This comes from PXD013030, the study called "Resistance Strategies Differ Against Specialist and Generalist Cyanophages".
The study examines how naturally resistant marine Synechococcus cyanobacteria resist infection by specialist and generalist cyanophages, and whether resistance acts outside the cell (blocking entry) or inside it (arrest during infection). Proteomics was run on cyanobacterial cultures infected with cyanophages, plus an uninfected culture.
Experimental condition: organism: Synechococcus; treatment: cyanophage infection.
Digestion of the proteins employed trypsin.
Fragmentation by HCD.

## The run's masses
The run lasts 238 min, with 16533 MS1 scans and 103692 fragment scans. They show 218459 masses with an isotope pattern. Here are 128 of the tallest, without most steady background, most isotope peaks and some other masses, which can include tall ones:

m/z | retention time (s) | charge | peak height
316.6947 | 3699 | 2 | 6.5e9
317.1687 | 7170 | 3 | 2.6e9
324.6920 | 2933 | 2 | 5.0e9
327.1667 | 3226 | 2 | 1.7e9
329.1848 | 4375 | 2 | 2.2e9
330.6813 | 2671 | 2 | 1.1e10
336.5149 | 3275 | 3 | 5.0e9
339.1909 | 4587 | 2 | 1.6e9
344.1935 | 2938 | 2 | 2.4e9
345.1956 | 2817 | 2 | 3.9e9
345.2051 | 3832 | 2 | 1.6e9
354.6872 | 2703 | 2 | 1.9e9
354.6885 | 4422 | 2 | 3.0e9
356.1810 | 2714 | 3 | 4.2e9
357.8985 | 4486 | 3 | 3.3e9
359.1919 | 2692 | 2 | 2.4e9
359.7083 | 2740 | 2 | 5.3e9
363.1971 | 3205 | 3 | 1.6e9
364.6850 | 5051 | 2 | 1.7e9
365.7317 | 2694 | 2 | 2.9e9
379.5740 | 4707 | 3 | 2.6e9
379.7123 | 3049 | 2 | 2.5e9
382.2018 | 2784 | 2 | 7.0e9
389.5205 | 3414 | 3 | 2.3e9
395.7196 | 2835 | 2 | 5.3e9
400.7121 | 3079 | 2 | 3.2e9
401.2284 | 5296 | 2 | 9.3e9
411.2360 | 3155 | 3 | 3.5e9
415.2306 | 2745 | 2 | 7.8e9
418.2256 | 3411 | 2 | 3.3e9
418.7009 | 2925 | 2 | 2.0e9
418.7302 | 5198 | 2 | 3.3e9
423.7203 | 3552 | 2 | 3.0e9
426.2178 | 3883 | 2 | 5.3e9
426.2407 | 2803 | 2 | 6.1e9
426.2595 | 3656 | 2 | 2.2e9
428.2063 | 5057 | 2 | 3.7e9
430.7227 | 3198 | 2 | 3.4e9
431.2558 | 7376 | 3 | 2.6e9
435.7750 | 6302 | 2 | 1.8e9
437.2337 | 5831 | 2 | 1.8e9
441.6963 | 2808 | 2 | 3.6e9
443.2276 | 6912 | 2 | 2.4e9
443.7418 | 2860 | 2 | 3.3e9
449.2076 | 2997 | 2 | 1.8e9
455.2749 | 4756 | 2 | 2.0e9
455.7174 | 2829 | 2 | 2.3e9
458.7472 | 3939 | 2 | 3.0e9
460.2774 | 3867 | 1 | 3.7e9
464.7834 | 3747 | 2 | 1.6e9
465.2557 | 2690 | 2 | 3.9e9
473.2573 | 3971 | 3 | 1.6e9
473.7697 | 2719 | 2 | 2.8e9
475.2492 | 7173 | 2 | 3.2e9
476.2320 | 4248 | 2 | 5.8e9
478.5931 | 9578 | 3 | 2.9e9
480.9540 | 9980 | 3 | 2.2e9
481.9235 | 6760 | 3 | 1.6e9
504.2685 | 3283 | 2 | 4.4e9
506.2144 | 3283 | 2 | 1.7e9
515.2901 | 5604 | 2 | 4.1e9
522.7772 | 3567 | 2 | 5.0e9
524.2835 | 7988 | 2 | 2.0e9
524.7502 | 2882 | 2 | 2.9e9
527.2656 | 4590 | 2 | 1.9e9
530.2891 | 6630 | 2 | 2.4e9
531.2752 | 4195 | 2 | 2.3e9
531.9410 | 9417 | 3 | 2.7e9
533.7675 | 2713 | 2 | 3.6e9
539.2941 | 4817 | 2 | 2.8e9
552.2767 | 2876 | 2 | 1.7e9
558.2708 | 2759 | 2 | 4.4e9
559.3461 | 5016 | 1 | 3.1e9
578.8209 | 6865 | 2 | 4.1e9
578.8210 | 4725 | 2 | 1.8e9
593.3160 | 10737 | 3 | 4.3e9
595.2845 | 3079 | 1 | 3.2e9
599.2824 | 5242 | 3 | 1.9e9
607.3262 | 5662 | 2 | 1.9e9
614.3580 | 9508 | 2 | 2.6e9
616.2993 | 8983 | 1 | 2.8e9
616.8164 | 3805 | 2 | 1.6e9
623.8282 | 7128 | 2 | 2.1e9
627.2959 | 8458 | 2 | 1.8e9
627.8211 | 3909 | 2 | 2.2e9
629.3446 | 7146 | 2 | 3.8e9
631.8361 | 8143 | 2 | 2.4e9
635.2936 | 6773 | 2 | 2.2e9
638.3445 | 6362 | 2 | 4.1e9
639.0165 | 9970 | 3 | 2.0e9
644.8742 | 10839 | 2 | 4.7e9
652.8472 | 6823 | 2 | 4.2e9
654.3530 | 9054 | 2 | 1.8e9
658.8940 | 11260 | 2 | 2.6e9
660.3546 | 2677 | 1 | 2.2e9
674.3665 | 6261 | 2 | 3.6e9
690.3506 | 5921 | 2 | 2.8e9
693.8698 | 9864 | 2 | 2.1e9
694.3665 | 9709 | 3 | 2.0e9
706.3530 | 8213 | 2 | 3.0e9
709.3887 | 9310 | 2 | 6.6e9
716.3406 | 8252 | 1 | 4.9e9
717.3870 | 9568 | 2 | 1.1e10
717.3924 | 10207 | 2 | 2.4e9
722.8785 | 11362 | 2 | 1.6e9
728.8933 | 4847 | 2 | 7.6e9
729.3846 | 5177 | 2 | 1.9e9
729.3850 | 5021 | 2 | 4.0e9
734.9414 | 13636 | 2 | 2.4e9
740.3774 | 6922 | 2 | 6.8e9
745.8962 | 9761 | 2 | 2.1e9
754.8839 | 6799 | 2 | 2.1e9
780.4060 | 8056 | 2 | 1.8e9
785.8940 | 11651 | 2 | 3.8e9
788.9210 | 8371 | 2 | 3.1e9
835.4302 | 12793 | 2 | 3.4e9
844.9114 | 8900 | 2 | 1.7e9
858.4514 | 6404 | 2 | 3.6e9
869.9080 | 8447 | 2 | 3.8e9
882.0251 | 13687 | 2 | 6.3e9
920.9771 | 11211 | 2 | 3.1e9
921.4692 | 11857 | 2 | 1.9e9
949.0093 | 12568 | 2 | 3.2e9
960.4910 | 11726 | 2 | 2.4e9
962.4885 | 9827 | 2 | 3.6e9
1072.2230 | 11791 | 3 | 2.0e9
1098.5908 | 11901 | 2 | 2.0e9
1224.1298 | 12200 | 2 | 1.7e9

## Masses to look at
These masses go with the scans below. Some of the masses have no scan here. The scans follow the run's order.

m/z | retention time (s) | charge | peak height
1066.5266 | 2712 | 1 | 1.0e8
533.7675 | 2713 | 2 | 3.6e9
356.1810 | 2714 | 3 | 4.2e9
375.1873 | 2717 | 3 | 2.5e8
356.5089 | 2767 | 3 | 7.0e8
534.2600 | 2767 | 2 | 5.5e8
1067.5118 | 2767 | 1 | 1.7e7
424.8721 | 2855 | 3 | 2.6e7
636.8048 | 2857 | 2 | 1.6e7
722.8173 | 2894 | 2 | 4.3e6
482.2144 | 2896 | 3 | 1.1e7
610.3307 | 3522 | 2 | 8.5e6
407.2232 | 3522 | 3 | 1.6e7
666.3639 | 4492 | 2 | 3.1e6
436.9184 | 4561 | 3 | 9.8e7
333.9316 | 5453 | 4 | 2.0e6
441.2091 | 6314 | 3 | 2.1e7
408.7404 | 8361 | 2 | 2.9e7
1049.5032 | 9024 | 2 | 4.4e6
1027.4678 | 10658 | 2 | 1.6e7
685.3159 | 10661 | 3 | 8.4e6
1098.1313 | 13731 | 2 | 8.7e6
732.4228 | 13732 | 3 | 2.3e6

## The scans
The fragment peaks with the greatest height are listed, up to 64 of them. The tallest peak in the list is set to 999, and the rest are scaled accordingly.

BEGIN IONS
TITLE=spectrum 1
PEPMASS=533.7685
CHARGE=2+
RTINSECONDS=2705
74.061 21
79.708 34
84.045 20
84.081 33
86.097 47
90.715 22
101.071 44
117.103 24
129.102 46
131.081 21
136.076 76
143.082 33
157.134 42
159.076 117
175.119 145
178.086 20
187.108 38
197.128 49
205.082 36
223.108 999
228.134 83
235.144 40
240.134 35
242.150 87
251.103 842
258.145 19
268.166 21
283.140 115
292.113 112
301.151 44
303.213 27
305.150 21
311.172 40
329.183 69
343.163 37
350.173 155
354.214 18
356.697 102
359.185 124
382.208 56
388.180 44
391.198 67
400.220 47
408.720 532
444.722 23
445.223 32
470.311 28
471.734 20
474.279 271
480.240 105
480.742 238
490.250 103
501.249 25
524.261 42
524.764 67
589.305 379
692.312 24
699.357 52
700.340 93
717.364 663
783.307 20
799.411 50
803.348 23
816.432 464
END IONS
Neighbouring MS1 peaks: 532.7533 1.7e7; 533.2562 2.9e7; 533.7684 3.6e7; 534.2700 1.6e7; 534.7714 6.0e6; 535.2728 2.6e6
Best match: SYVQDGNKR - 0.99
Matched peaks: 84.05 imm Q-NH3; 84.08 imm K-NH3; 101.07 imm Q; 136.08 imm Y; 175.12 y1+; 223.11 a2+; 228.13 int. VQ; 251.10 b2+; 303.21 y2+; 343.16 int. VQD; 350.17 b3+; 359.19 y6++; 391.20 int. YVQ; 408.72 y7++; 474.28 y4+; 490.25 y8++; 524.76 precursor-H2O++; 589.31 y5+; 699.36 y6-H2O+; 700.34 y6-NH3+; 717.36 y6+; 799.41 y7-NH3+; 816.43 y7+

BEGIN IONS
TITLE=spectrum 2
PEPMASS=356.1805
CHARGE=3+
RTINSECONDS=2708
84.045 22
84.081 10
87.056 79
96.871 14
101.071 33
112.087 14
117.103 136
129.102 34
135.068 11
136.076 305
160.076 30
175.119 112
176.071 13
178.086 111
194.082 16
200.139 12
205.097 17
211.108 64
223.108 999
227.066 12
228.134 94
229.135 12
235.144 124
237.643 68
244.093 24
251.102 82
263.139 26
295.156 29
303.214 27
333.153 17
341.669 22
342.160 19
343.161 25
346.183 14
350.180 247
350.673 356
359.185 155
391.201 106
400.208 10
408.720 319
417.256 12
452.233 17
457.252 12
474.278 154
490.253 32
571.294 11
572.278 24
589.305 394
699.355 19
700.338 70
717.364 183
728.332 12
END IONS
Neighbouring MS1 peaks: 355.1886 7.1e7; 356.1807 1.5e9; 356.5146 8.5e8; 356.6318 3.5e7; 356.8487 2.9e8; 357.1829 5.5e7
The same neutral mass as scan 1, at another charge and at about the same time. Recurring here: scan 1's y1+, y2+, y4+, y5+, y6+, y6++, y7++ and y8++.
Best match: SYVQDGNKR - 0.99
Matched peaks: 84.05 imm Q-NH3; 84.08 imm K-NH3; 87.06 imm N; 101.07 imm Q; 112.09 imm R-NH3; 136.08 imm Y; 175.12 y1+; 200.14 int. VQ-CO; 223.11 a2+; 228.13 int. VQ; 235.14 int. YV-CO; 237.64 y4++; 244.09 int. QD; 251.10 b2+; 263.14 int. YV; 295.16 y5++; 303.21 y2+; 343.16 int. VQD; 350.18 precursor-H2O+++; 350.67 y6-NH3++; 359.19 y6++; 400.21 y7-NH3++; 408.72 y7++; 417.26 y3+; 457.25 y4-NH3+; 474.28 y4+; 490.25 y8++; 571.29 y5-H2O+; 572.28 y5-NH3+; 589.31 y5+; 699.36 y6-H2O+; 700.34 y6-NH3+; 717.36 y6+

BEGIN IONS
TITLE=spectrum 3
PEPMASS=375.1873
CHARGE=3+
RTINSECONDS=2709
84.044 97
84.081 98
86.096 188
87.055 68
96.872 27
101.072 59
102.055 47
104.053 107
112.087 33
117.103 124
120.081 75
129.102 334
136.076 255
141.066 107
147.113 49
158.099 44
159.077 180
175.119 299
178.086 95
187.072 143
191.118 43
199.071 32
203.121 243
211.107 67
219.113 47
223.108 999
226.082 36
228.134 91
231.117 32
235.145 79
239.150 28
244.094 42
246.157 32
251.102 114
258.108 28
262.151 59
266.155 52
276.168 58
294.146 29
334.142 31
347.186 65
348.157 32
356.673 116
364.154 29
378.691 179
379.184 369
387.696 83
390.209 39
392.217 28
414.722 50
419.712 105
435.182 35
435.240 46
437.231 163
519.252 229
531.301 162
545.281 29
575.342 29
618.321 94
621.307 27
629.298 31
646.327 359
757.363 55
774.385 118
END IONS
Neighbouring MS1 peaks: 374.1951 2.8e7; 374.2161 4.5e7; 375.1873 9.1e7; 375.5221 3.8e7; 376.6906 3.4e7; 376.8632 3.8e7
Relative to scan 1, this peptide measures about 57.02 Da heavier. Shared peaks include that scan's b2+ and y1+. Moved by the same mass, divided by the ion's charge: scan 1's y4+ to 531.30, y5+ to 646.33, y6+ to 774.39, y6++ to 387.70, y7++ to 437.23.
Best match: SYVQDGNK(+57.02)R - 0.70; or none of these - 0.30
Matched peaks: 84.04 imm Q-NH3; 87.06 imm N; 101.07 imm Q; 112.09 imm R-NH3; 136.08 imm Y; 175.12 y1+; 223.11 a2+; 228.13 int. VQ; 244.09 int. QD; 251.10 b2+; 266.16 y4++; 378.69 y6-H2O++; 379.18 y6-NH3++; 387.70 y6++; 437.23 y7++; 531.30 y4+; 629.30 y5-NH3+; 646.33 y5+; 757.36 y6-NH3+; 774.39 y6+

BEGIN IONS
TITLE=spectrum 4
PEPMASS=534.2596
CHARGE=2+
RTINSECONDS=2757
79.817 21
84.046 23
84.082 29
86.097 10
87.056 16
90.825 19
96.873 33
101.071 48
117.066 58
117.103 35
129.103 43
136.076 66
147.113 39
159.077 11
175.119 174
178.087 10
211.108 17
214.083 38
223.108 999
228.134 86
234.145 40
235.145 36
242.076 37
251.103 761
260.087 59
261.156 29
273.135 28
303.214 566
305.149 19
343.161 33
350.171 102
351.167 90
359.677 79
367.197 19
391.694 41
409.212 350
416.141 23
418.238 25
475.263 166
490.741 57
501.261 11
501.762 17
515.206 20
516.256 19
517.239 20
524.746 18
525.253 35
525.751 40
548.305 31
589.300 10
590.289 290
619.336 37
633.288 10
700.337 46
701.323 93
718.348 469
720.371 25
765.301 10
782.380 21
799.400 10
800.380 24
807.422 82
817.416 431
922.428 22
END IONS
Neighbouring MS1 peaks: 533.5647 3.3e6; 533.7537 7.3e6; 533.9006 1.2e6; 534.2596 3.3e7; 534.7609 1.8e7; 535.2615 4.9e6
Compared with scan 1, the neutral mass is about 0.98 Da heavier. Recurring here: scan 1's b2+, b3+, y1+ and y2+. Moved by the same mass, divided by the ion's charge: scan 1's y4+ to 475.26, y5+ to 590.29, y6+ to 718.35, y6++ to 359.68, y7+ to 817.42.
Best match: SYVQDGN(+0.98)KR - 0.99
Matched peaks: 84.05 imm Q-NH3; 84.08 imm K-NH3; 101.07 imm Q; 136.08 imm Y; 175.12 y1+; 223.11 a2+; 228.13 int. VQ; 251.10 b2+; 303.21 y2+; 343.16 int. VQD; 350.17 b3+; 351.17 y6-NH3++; 359.68 y6++; 409.21 y7++; 416.14 int. QDGN(+0.98); 418.24 y3+; 475.26 y4+; 490.74 y8++; 525.25 precursor-H2O++; 525.75 precursor-NH3++; 590.29 y5+; 700.34 y6-H2O+; 701.32 y6-NH3+; 718.35 y6+; 765.30 b7+; 799.40 y7-H2O+; 817.42 y7+

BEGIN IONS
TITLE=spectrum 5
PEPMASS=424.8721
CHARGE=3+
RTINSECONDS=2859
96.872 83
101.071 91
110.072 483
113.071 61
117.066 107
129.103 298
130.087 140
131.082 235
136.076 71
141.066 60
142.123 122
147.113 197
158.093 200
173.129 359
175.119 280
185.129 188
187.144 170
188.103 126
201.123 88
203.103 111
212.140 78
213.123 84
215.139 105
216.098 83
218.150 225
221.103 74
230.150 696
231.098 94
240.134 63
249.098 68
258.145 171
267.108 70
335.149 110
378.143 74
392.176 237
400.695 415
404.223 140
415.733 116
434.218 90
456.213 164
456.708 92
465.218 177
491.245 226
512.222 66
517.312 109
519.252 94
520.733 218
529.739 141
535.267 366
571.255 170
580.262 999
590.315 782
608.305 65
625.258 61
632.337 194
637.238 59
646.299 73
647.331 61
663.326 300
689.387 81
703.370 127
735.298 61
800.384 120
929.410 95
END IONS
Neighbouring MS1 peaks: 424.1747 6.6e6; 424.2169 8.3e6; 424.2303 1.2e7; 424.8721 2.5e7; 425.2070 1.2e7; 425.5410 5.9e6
Best match: ITEEHQTVC(+57.02)R - 0.99
Matched peaks: 101.07 imm Q; 110.07 imm H; 158.09 y1-NH3+; 173.13 int. TV-CO; 175.12 y1+; 187.14 a2+; 201.12 int. TV; 203.10 int. TE-CO; 215.14 b2+; 231.10 int. TE; 249.10 int. EH-H2O; 267.11 int. EH; 335.15 y2+; 400.70 y6++; 434.22 y3+; 456.21 y7-H2O++; 456.71 y7-NH3++; 465.22 y7++; 520.73 y8-H2O++; 529.74 y8++; 535.27 y4+; 571.26 y9-H2O++; 580.26 y9++; 646.30 y5-NH3+; 663.33 y5+; 800.38 y6+

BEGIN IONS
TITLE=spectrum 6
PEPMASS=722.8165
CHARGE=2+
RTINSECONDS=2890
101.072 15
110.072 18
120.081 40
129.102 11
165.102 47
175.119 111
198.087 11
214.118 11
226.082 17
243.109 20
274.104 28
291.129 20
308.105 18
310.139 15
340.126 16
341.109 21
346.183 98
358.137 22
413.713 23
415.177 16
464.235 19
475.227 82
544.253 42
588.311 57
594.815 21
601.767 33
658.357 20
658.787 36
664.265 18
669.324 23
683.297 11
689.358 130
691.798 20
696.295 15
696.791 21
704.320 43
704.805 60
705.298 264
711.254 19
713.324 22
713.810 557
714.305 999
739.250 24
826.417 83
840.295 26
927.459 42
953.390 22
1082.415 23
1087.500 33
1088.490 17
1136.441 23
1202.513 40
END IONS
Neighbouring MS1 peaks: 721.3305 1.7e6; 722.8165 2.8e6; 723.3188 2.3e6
Best match: QNDC(+57.02)THTIEGNR - 0.99
Matched peaks: 101.07 a1+; 110.07 imm H; 175.12 y1+; 226.08 b2-NH3+; 243.11 b2+; 340.13 b3-H2O+; 341.11 b3-NH3+; 346.18 y3+; 358.14 b3+; 413.71 y7++; 464.24 y8++; 475.23 y4+; 544.25 y9++; 588.31 y5+; 601.77 y10++; 658.79 y11++; 689.36 y6+; 713.81 precursor-H2O++; 714.31 precursor-NH3++; 739.25 b6-NH3+; 826.42 y7+; 840.30 b7-NH3+; 927.46 y8+; 1082.42 b9-NH3+; 1087.50 y9+; 1202.51 y10+

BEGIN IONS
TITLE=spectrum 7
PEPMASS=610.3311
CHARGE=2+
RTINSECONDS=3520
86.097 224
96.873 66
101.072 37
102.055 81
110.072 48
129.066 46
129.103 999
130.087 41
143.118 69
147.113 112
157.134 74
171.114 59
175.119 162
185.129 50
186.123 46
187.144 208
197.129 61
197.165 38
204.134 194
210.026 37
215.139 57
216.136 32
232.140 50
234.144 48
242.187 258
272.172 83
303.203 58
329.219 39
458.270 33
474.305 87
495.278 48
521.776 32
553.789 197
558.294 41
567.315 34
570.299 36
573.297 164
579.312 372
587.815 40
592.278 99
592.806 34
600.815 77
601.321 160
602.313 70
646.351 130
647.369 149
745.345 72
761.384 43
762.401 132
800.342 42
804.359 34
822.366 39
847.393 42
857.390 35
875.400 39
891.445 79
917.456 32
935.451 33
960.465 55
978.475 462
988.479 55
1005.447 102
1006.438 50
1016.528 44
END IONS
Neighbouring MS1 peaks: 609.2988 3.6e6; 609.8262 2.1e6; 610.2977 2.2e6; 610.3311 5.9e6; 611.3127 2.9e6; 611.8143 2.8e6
Best match: KISETVETQGK - 0.95
Matched peaks: 86.10 imm L/I; 101.07 imm Q; 102.06 imm E; 129.10 y1-H2O+; 130.09 y1-NH3+; 147.11 y1+; 186.12 y2-H2O+; 204.13 y2+; 242.19 b2+; 329.22 b3+; 601.32 precursor-H2O++; 762.40 y7+; 891.45 y8+; 960.47 y9-H2O+; 978.48 y9+; 1016.53 b9+

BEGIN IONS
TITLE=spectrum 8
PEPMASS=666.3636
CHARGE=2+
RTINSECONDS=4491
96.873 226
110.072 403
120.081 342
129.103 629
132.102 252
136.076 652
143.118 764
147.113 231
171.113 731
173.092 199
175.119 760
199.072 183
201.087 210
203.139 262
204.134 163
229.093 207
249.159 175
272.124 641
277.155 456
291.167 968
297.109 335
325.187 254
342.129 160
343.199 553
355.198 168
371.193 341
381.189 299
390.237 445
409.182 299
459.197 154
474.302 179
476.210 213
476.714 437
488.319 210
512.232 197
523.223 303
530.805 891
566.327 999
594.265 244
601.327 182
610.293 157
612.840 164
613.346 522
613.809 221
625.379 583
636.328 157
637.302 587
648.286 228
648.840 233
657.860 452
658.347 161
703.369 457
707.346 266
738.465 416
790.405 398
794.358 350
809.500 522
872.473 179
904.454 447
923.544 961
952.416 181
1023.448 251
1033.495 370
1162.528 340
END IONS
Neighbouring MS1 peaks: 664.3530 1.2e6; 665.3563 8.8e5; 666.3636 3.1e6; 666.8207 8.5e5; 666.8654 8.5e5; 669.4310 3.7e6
Best match: AEAHNAIHSLIR - 0.99
Matched peaks: 110.07 imm H; 173.09 a2+; 175.12 y1+; 201.09 b2+; 272.12 b3+; 381.19 a4+; 409.18 b4+; 488.32 y4+; 523.22 b5+; 530.81 y9++; 566.33 y10++; 594.27 b6+; 625.38 y5+; 707.35 b7+; 738.47 y6+; 809.50 y7+; 923.54 y8+

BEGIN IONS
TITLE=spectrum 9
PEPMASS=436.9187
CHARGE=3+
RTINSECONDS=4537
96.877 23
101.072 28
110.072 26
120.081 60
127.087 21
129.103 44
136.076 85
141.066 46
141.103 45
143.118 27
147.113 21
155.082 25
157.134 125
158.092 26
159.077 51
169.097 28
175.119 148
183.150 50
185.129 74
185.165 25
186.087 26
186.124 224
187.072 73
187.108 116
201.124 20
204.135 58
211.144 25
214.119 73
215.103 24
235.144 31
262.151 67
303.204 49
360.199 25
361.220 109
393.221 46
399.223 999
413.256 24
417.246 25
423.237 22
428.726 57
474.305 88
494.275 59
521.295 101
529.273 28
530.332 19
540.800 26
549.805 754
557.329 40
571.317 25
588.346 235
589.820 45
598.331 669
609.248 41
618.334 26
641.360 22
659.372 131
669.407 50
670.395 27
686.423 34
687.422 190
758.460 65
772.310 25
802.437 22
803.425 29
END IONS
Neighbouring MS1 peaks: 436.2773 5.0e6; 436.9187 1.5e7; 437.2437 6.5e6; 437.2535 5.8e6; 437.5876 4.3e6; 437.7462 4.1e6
Best match: LPGSERPLVGQR - 0.99
Matched peaks: 101.07 imm Q; 158.09 y1-NH3+; 175.12 y1+; 183.15 a2+; 211.14 b2+; 360.20 y3+; 399.22 y11+++; 413.26 y7++; 521.30 y9++; 540.80 y10-H2O++; 549.81 y10++; 589.82 y11-NH3++; 598.33 y11++; 669.41 y6+

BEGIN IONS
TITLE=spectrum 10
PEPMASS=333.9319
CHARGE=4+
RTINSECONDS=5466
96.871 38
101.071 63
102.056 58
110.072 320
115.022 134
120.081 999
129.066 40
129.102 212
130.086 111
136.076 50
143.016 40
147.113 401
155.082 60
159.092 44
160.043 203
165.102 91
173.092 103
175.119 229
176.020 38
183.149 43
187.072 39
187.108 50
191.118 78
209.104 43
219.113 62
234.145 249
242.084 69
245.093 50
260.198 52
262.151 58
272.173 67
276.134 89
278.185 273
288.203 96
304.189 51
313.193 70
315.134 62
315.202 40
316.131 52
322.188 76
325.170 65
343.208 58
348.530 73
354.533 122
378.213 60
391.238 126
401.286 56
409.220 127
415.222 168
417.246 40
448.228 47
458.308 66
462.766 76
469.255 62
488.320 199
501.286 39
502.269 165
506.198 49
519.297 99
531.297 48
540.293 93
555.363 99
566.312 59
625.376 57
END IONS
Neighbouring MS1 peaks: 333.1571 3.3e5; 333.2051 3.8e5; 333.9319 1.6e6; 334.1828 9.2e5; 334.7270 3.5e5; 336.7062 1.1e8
Relative to scan 8, the neutral mass is about 0.99 Da heavier. The peaks in common include scan 8's y1+, y4+ and y5+. Shifted by that mass, divided by the ion's charge: scan 8's y9++ to 531.30.
Best match: AEAHN(+0.98)AIHSLIR - 0.95
Matched peaks: 102.06 imm E; 110.07 imm H; 173.09 a2+; 175.12 y1+; 288.20 y2+; 304.19 y5-H2O++; 313.19 y5++; 322.19 int. AIH; 354.53 y9+++; 378.21 y10+++; 401.29 y3+; 409.22 int. AIHS; 462.77 y8++; 488.32 y4+; 506.20 b5-H2O+; 531.30 y9++; 625.38 y5+

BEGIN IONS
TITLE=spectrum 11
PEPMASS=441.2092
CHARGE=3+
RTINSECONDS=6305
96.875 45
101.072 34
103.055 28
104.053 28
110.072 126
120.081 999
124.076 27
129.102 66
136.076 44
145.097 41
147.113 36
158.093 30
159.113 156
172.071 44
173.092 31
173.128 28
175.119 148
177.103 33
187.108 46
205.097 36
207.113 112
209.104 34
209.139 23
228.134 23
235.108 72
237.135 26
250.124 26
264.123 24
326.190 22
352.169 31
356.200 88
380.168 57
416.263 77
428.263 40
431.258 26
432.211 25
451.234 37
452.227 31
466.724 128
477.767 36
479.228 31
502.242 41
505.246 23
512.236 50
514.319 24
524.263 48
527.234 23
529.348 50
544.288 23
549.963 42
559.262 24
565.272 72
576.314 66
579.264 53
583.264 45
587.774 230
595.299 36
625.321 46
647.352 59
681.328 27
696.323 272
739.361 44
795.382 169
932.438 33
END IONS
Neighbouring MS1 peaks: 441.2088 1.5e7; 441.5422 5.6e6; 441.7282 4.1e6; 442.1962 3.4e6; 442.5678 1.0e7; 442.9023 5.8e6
Best match: FGNAHVMNFER - 0.99
Matched peaks: 104.05 imm M; 110.07 imm H; 120.08 imm F; 158.09 y1-NH3+; 172.07 int. GN; 175.12 y1+; 177.10 a2+; 205.10 b2+; 209.10 int. AH; 209.14 int. HV-CO; 237.14 int. HV; 264.12 b5++; 380.17 int. GNAH; 451.23 y3+; 466.72 y7++; 502.24 y8++; 527.23 b5+; 559.26 y9++; 565.27 y4+; 579.26 y10-NH3++; 587.77 y10++; 795.38 y6+; 932.44 y7+

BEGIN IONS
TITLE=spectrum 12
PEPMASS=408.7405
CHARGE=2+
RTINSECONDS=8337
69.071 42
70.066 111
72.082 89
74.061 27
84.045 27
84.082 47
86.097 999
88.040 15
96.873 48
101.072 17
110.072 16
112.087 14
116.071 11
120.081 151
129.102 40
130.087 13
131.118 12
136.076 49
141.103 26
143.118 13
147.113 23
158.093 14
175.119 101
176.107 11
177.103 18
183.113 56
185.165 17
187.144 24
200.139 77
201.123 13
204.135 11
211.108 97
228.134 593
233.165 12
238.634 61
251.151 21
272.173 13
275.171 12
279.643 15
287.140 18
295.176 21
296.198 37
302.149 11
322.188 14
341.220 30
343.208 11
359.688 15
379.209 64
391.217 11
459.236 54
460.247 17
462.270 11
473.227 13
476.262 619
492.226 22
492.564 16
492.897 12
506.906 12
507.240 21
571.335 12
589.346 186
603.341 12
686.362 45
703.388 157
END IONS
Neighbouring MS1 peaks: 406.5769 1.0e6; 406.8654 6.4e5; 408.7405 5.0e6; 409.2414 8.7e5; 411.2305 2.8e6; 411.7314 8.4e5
Best match: INLPGFR - 0.99
Matched peaks: 70.07 imm P; 86.10 imm L/I; 112.09 imm R-NH3; 120.08 imm F; 158.09 y1-NH3+; 175.12 y1+; 200.14 a2+; 211.11 b2-NH3+; 228.13 b2+; 238.63 y4++; 295.18 y5++; 302.15 int. PGF; 322.19 y2+; 341.22 b3+; 379.21 y3+; 459.24 y4-NH3+; 476.26 y4+; 589.35 y5+; 686.36 y6-NH3+; 703.39 y6+

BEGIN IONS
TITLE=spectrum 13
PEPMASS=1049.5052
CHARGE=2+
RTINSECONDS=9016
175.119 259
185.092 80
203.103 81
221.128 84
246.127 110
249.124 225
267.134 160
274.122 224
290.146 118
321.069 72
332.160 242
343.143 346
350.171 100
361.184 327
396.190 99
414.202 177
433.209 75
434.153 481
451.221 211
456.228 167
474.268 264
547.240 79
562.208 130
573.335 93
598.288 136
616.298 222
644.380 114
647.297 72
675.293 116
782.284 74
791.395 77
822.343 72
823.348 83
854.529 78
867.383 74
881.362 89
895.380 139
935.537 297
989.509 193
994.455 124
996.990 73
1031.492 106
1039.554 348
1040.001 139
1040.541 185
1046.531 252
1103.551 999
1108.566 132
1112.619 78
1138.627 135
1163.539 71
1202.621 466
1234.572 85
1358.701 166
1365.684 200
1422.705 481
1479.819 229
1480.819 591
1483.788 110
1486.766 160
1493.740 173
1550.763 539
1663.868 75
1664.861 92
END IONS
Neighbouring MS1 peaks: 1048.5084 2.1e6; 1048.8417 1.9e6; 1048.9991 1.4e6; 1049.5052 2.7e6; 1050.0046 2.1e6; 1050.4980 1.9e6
Best match: IC(+57.02)C(+57.02)IGAGYVGGPTM(+15.99)AVIADR at M+1 - 0.98
Matched peaks: 175.12 y1+; 246.13 a2+; 274.12 b2+; 290.15 y2+; 321.07 int. C(+57.02)C(+57.02); 361.18 y3+; 434.15 b3+; 474.27 y4+; 547.24 b4+; 573.34 y5+; 647.30 a6+; 675.29 b6+; 867.38 a8+; 895.38 b8+; 989.51 y9+; 994.46 b9+; 1039.55 y11-CH4SO+; 1040.00 precursor-H2O++; 1046.53 y10+; 1103.55 y11+; 1138.63 y12-CH4SO+; 1202.62 y12+; 1358.70 y14-CH4SO+; 1365.68 y13+; 1422.71 y14+; 1486.77 y16-CH4SO+; 1493.74 y15+; 1550.76 y16+

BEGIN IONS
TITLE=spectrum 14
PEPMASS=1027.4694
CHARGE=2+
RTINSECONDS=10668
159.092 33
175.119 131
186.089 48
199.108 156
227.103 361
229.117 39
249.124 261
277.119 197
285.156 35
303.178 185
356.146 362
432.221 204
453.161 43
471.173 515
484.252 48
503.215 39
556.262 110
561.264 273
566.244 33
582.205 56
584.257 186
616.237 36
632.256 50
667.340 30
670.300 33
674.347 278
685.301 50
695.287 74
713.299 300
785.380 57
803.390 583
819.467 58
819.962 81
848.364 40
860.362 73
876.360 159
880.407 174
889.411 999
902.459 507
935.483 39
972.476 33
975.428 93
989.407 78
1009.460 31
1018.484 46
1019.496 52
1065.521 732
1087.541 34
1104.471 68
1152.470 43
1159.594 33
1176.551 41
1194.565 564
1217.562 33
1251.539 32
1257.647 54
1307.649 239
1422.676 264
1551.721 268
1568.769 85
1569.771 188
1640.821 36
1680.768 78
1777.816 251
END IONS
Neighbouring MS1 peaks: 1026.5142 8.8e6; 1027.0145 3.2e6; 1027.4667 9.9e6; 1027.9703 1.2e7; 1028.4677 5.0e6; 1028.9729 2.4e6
Best match: FEPEEDLEYVELEEQR - 0.99
Matched peaks: 175.12 y1+; 199.11 int. EP-CO; 227.10 int. EP; 229.12 int. DL; 249.12 a2+; 277.12 b2+; 303.18 y2+; 356.15 int. EPE; 432.22 y3+; 471.17 int. PEED; 503.22 b4+; 561.26 y4+; 584.26 int. PEEDL; 632.26 b5+; 674.35 y5+; 713.30 int. PEEDLE; 785.38 y6-H2O+; 803.39 y6+; 860.36 b7+; 880.41 y14-H2O++; 889.41 y14++; 902.46 y7+; 989.41 b8+; 1065.52 y8+; 1152.47 b9+; 1176.55 y9-H2O+; 1194.57 y9+; 1251.54 b10+; 1307.65 y10+; 1422.68 y11+; 1551.72 y12+; 1680.77 y13+; 1777.82 y14+

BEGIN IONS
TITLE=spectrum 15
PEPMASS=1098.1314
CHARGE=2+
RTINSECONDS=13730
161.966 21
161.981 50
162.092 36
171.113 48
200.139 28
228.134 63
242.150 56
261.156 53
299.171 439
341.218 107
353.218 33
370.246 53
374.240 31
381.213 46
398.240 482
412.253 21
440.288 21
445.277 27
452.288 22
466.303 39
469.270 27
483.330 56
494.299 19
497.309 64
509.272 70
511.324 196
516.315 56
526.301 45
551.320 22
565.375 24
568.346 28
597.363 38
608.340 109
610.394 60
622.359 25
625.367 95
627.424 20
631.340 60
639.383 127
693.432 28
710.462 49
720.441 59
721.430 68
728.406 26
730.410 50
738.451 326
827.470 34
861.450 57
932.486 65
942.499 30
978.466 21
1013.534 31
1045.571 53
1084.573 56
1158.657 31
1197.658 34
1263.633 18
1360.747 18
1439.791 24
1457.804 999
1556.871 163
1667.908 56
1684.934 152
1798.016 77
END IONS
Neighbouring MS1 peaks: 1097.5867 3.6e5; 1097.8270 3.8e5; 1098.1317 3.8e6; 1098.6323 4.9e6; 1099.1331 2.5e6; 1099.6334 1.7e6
Best match: GIQVIQVPTTLLAMVDAAIGGK - 0.99
Matched peaks: 171.11 b2+; 200.14 int. QV-CO; 228.13 int. QV; 242.15 int. IQ; 261.16 y3+; 299.17 b3+; 341.22 int. IQV; 370.25 a4+; 374.24 y4+; 381.21 b4-NH3+; 398.24 b4+; 440.29 int. VIQV; 445.28 y5+; 483.33 a5+; 494.30 b5-NH3+; 511.32 b5+; 516.32 y6+; 597.36 int. PTTLLA; 622.36 b6-NH3+; 631.34 y7+; 639.38 b6+; 720.44 b7-H2O+; 721.43 b7-NH3+; 730.41 y8+; 738.45 b7+; 861.45 y9+; 932.49 y10+; 1045.57 y11+; 1158.66 y12+; 1360.75 y14+; 1439.79 y15-H2O+; 1457.80 y15+; 1556.87 y16+; 1667.91 y17-NH3+; 1684.93 y17+; 1798.02 y18+

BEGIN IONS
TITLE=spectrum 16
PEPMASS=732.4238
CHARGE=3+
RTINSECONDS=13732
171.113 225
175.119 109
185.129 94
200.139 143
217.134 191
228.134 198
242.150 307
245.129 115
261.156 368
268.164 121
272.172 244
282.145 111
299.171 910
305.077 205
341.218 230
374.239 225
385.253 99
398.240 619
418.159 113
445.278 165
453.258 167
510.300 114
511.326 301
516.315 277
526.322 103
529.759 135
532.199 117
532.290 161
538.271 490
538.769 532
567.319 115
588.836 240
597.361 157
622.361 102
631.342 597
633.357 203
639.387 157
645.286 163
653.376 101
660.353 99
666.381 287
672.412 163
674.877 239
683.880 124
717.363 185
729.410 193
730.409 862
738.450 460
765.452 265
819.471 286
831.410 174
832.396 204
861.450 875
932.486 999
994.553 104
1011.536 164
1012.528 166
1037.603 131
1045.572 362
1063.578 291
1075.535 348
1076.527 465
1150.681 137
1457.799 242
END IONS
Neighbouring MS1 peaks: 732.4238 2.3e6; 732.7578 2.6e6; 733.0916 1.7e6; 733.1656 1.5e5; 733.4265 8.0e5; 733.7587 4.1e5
The same neutral mass as scan 15, at another charge and at about the same time. Recurring here: that scan's y5+, y6+, y7+, y8+, y9+, y10+, y11+ and y15+.
Best match: GIQVIQVPTTLLAMVDAAIGGK - 0.99
Matched peaks: 171.11 b2+; 185.13 int. LA; 200.14 int. QV-CO; 228.13 int. QV; 242.15 int. IQ; 261.16 y3+; 282.15 b3-NH3+; 299.17 b3+; 341.22 int. IQV; 374.24 y4+; 398.24 b4+; 445.28 y5+; 511.33 b5+; 516.32 y6+; 526.32 int. PTTLL; 597.36 int. PTTLLA; 622.36 b6-NH3+; 631.34 y7+; 639.39 b6+; 729.41 y15++; 730.41 y8+; 738.45 b7+; 861.45 y9+; 932.49 y10+; 1037.60 b10+; 1045.57 y11+; 1150.68 b11+; 1457.80 y15+

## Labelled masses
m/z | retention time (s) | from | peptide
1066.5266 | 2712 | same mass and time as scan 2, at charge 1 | SYVQDGNKR
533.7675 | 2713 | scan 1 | SYVQDGNKR
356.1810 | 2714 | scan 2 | SYVQDGNKR
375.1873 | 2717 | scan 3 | SYVQDGNK(+57.02)R (uncertain)
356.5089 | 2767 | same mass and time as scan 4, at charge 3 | SYVQDGN(+0.98)KR
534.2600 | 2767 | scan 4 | SYVQDGN(+0.98)KR
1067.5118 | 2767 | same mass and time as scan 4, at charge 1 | SYVQDGN(+0.98)KR
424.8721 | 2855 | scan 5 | ITEEHQTVC(+57.02)R
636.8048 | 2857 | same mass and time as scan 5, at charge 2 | ITEEHQTVC(+57.02)R
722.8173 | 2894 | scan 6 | QNDC(+57.02)THTIEGNR
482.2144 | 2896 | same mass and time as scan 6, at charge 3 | QNDC(+57.02)THTIEGNR
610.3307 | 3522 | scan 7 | KISETVETQGK
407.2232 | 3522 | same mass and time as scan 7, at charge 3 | KISETVETQGK
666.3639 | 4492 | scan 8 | AEAHNAIHSLIR
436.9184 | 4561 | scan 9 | LPGSERPLVGQR
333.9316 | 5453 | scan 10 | AEAHN(+0.98)AIHSLIR
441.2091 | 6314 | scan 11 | FGNAHVMNFER
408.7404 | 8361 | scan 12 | INLPGFR
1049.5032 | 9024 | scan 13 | IC(+57.02)C(+57.02)IGAGYVGGPTM(+15.99)AVIADR at M+1
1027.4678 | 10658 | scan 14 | FEPEEDLEYVELEEQR
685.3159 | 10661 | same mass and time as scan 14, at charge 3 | FEPEEDLEYVELEEQR
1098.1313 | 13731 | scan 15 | GIQVIQVPTTLLAMVDAAIGGK
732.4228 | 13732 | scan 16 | GIQVIQVPTTLLAMVDAAIGGK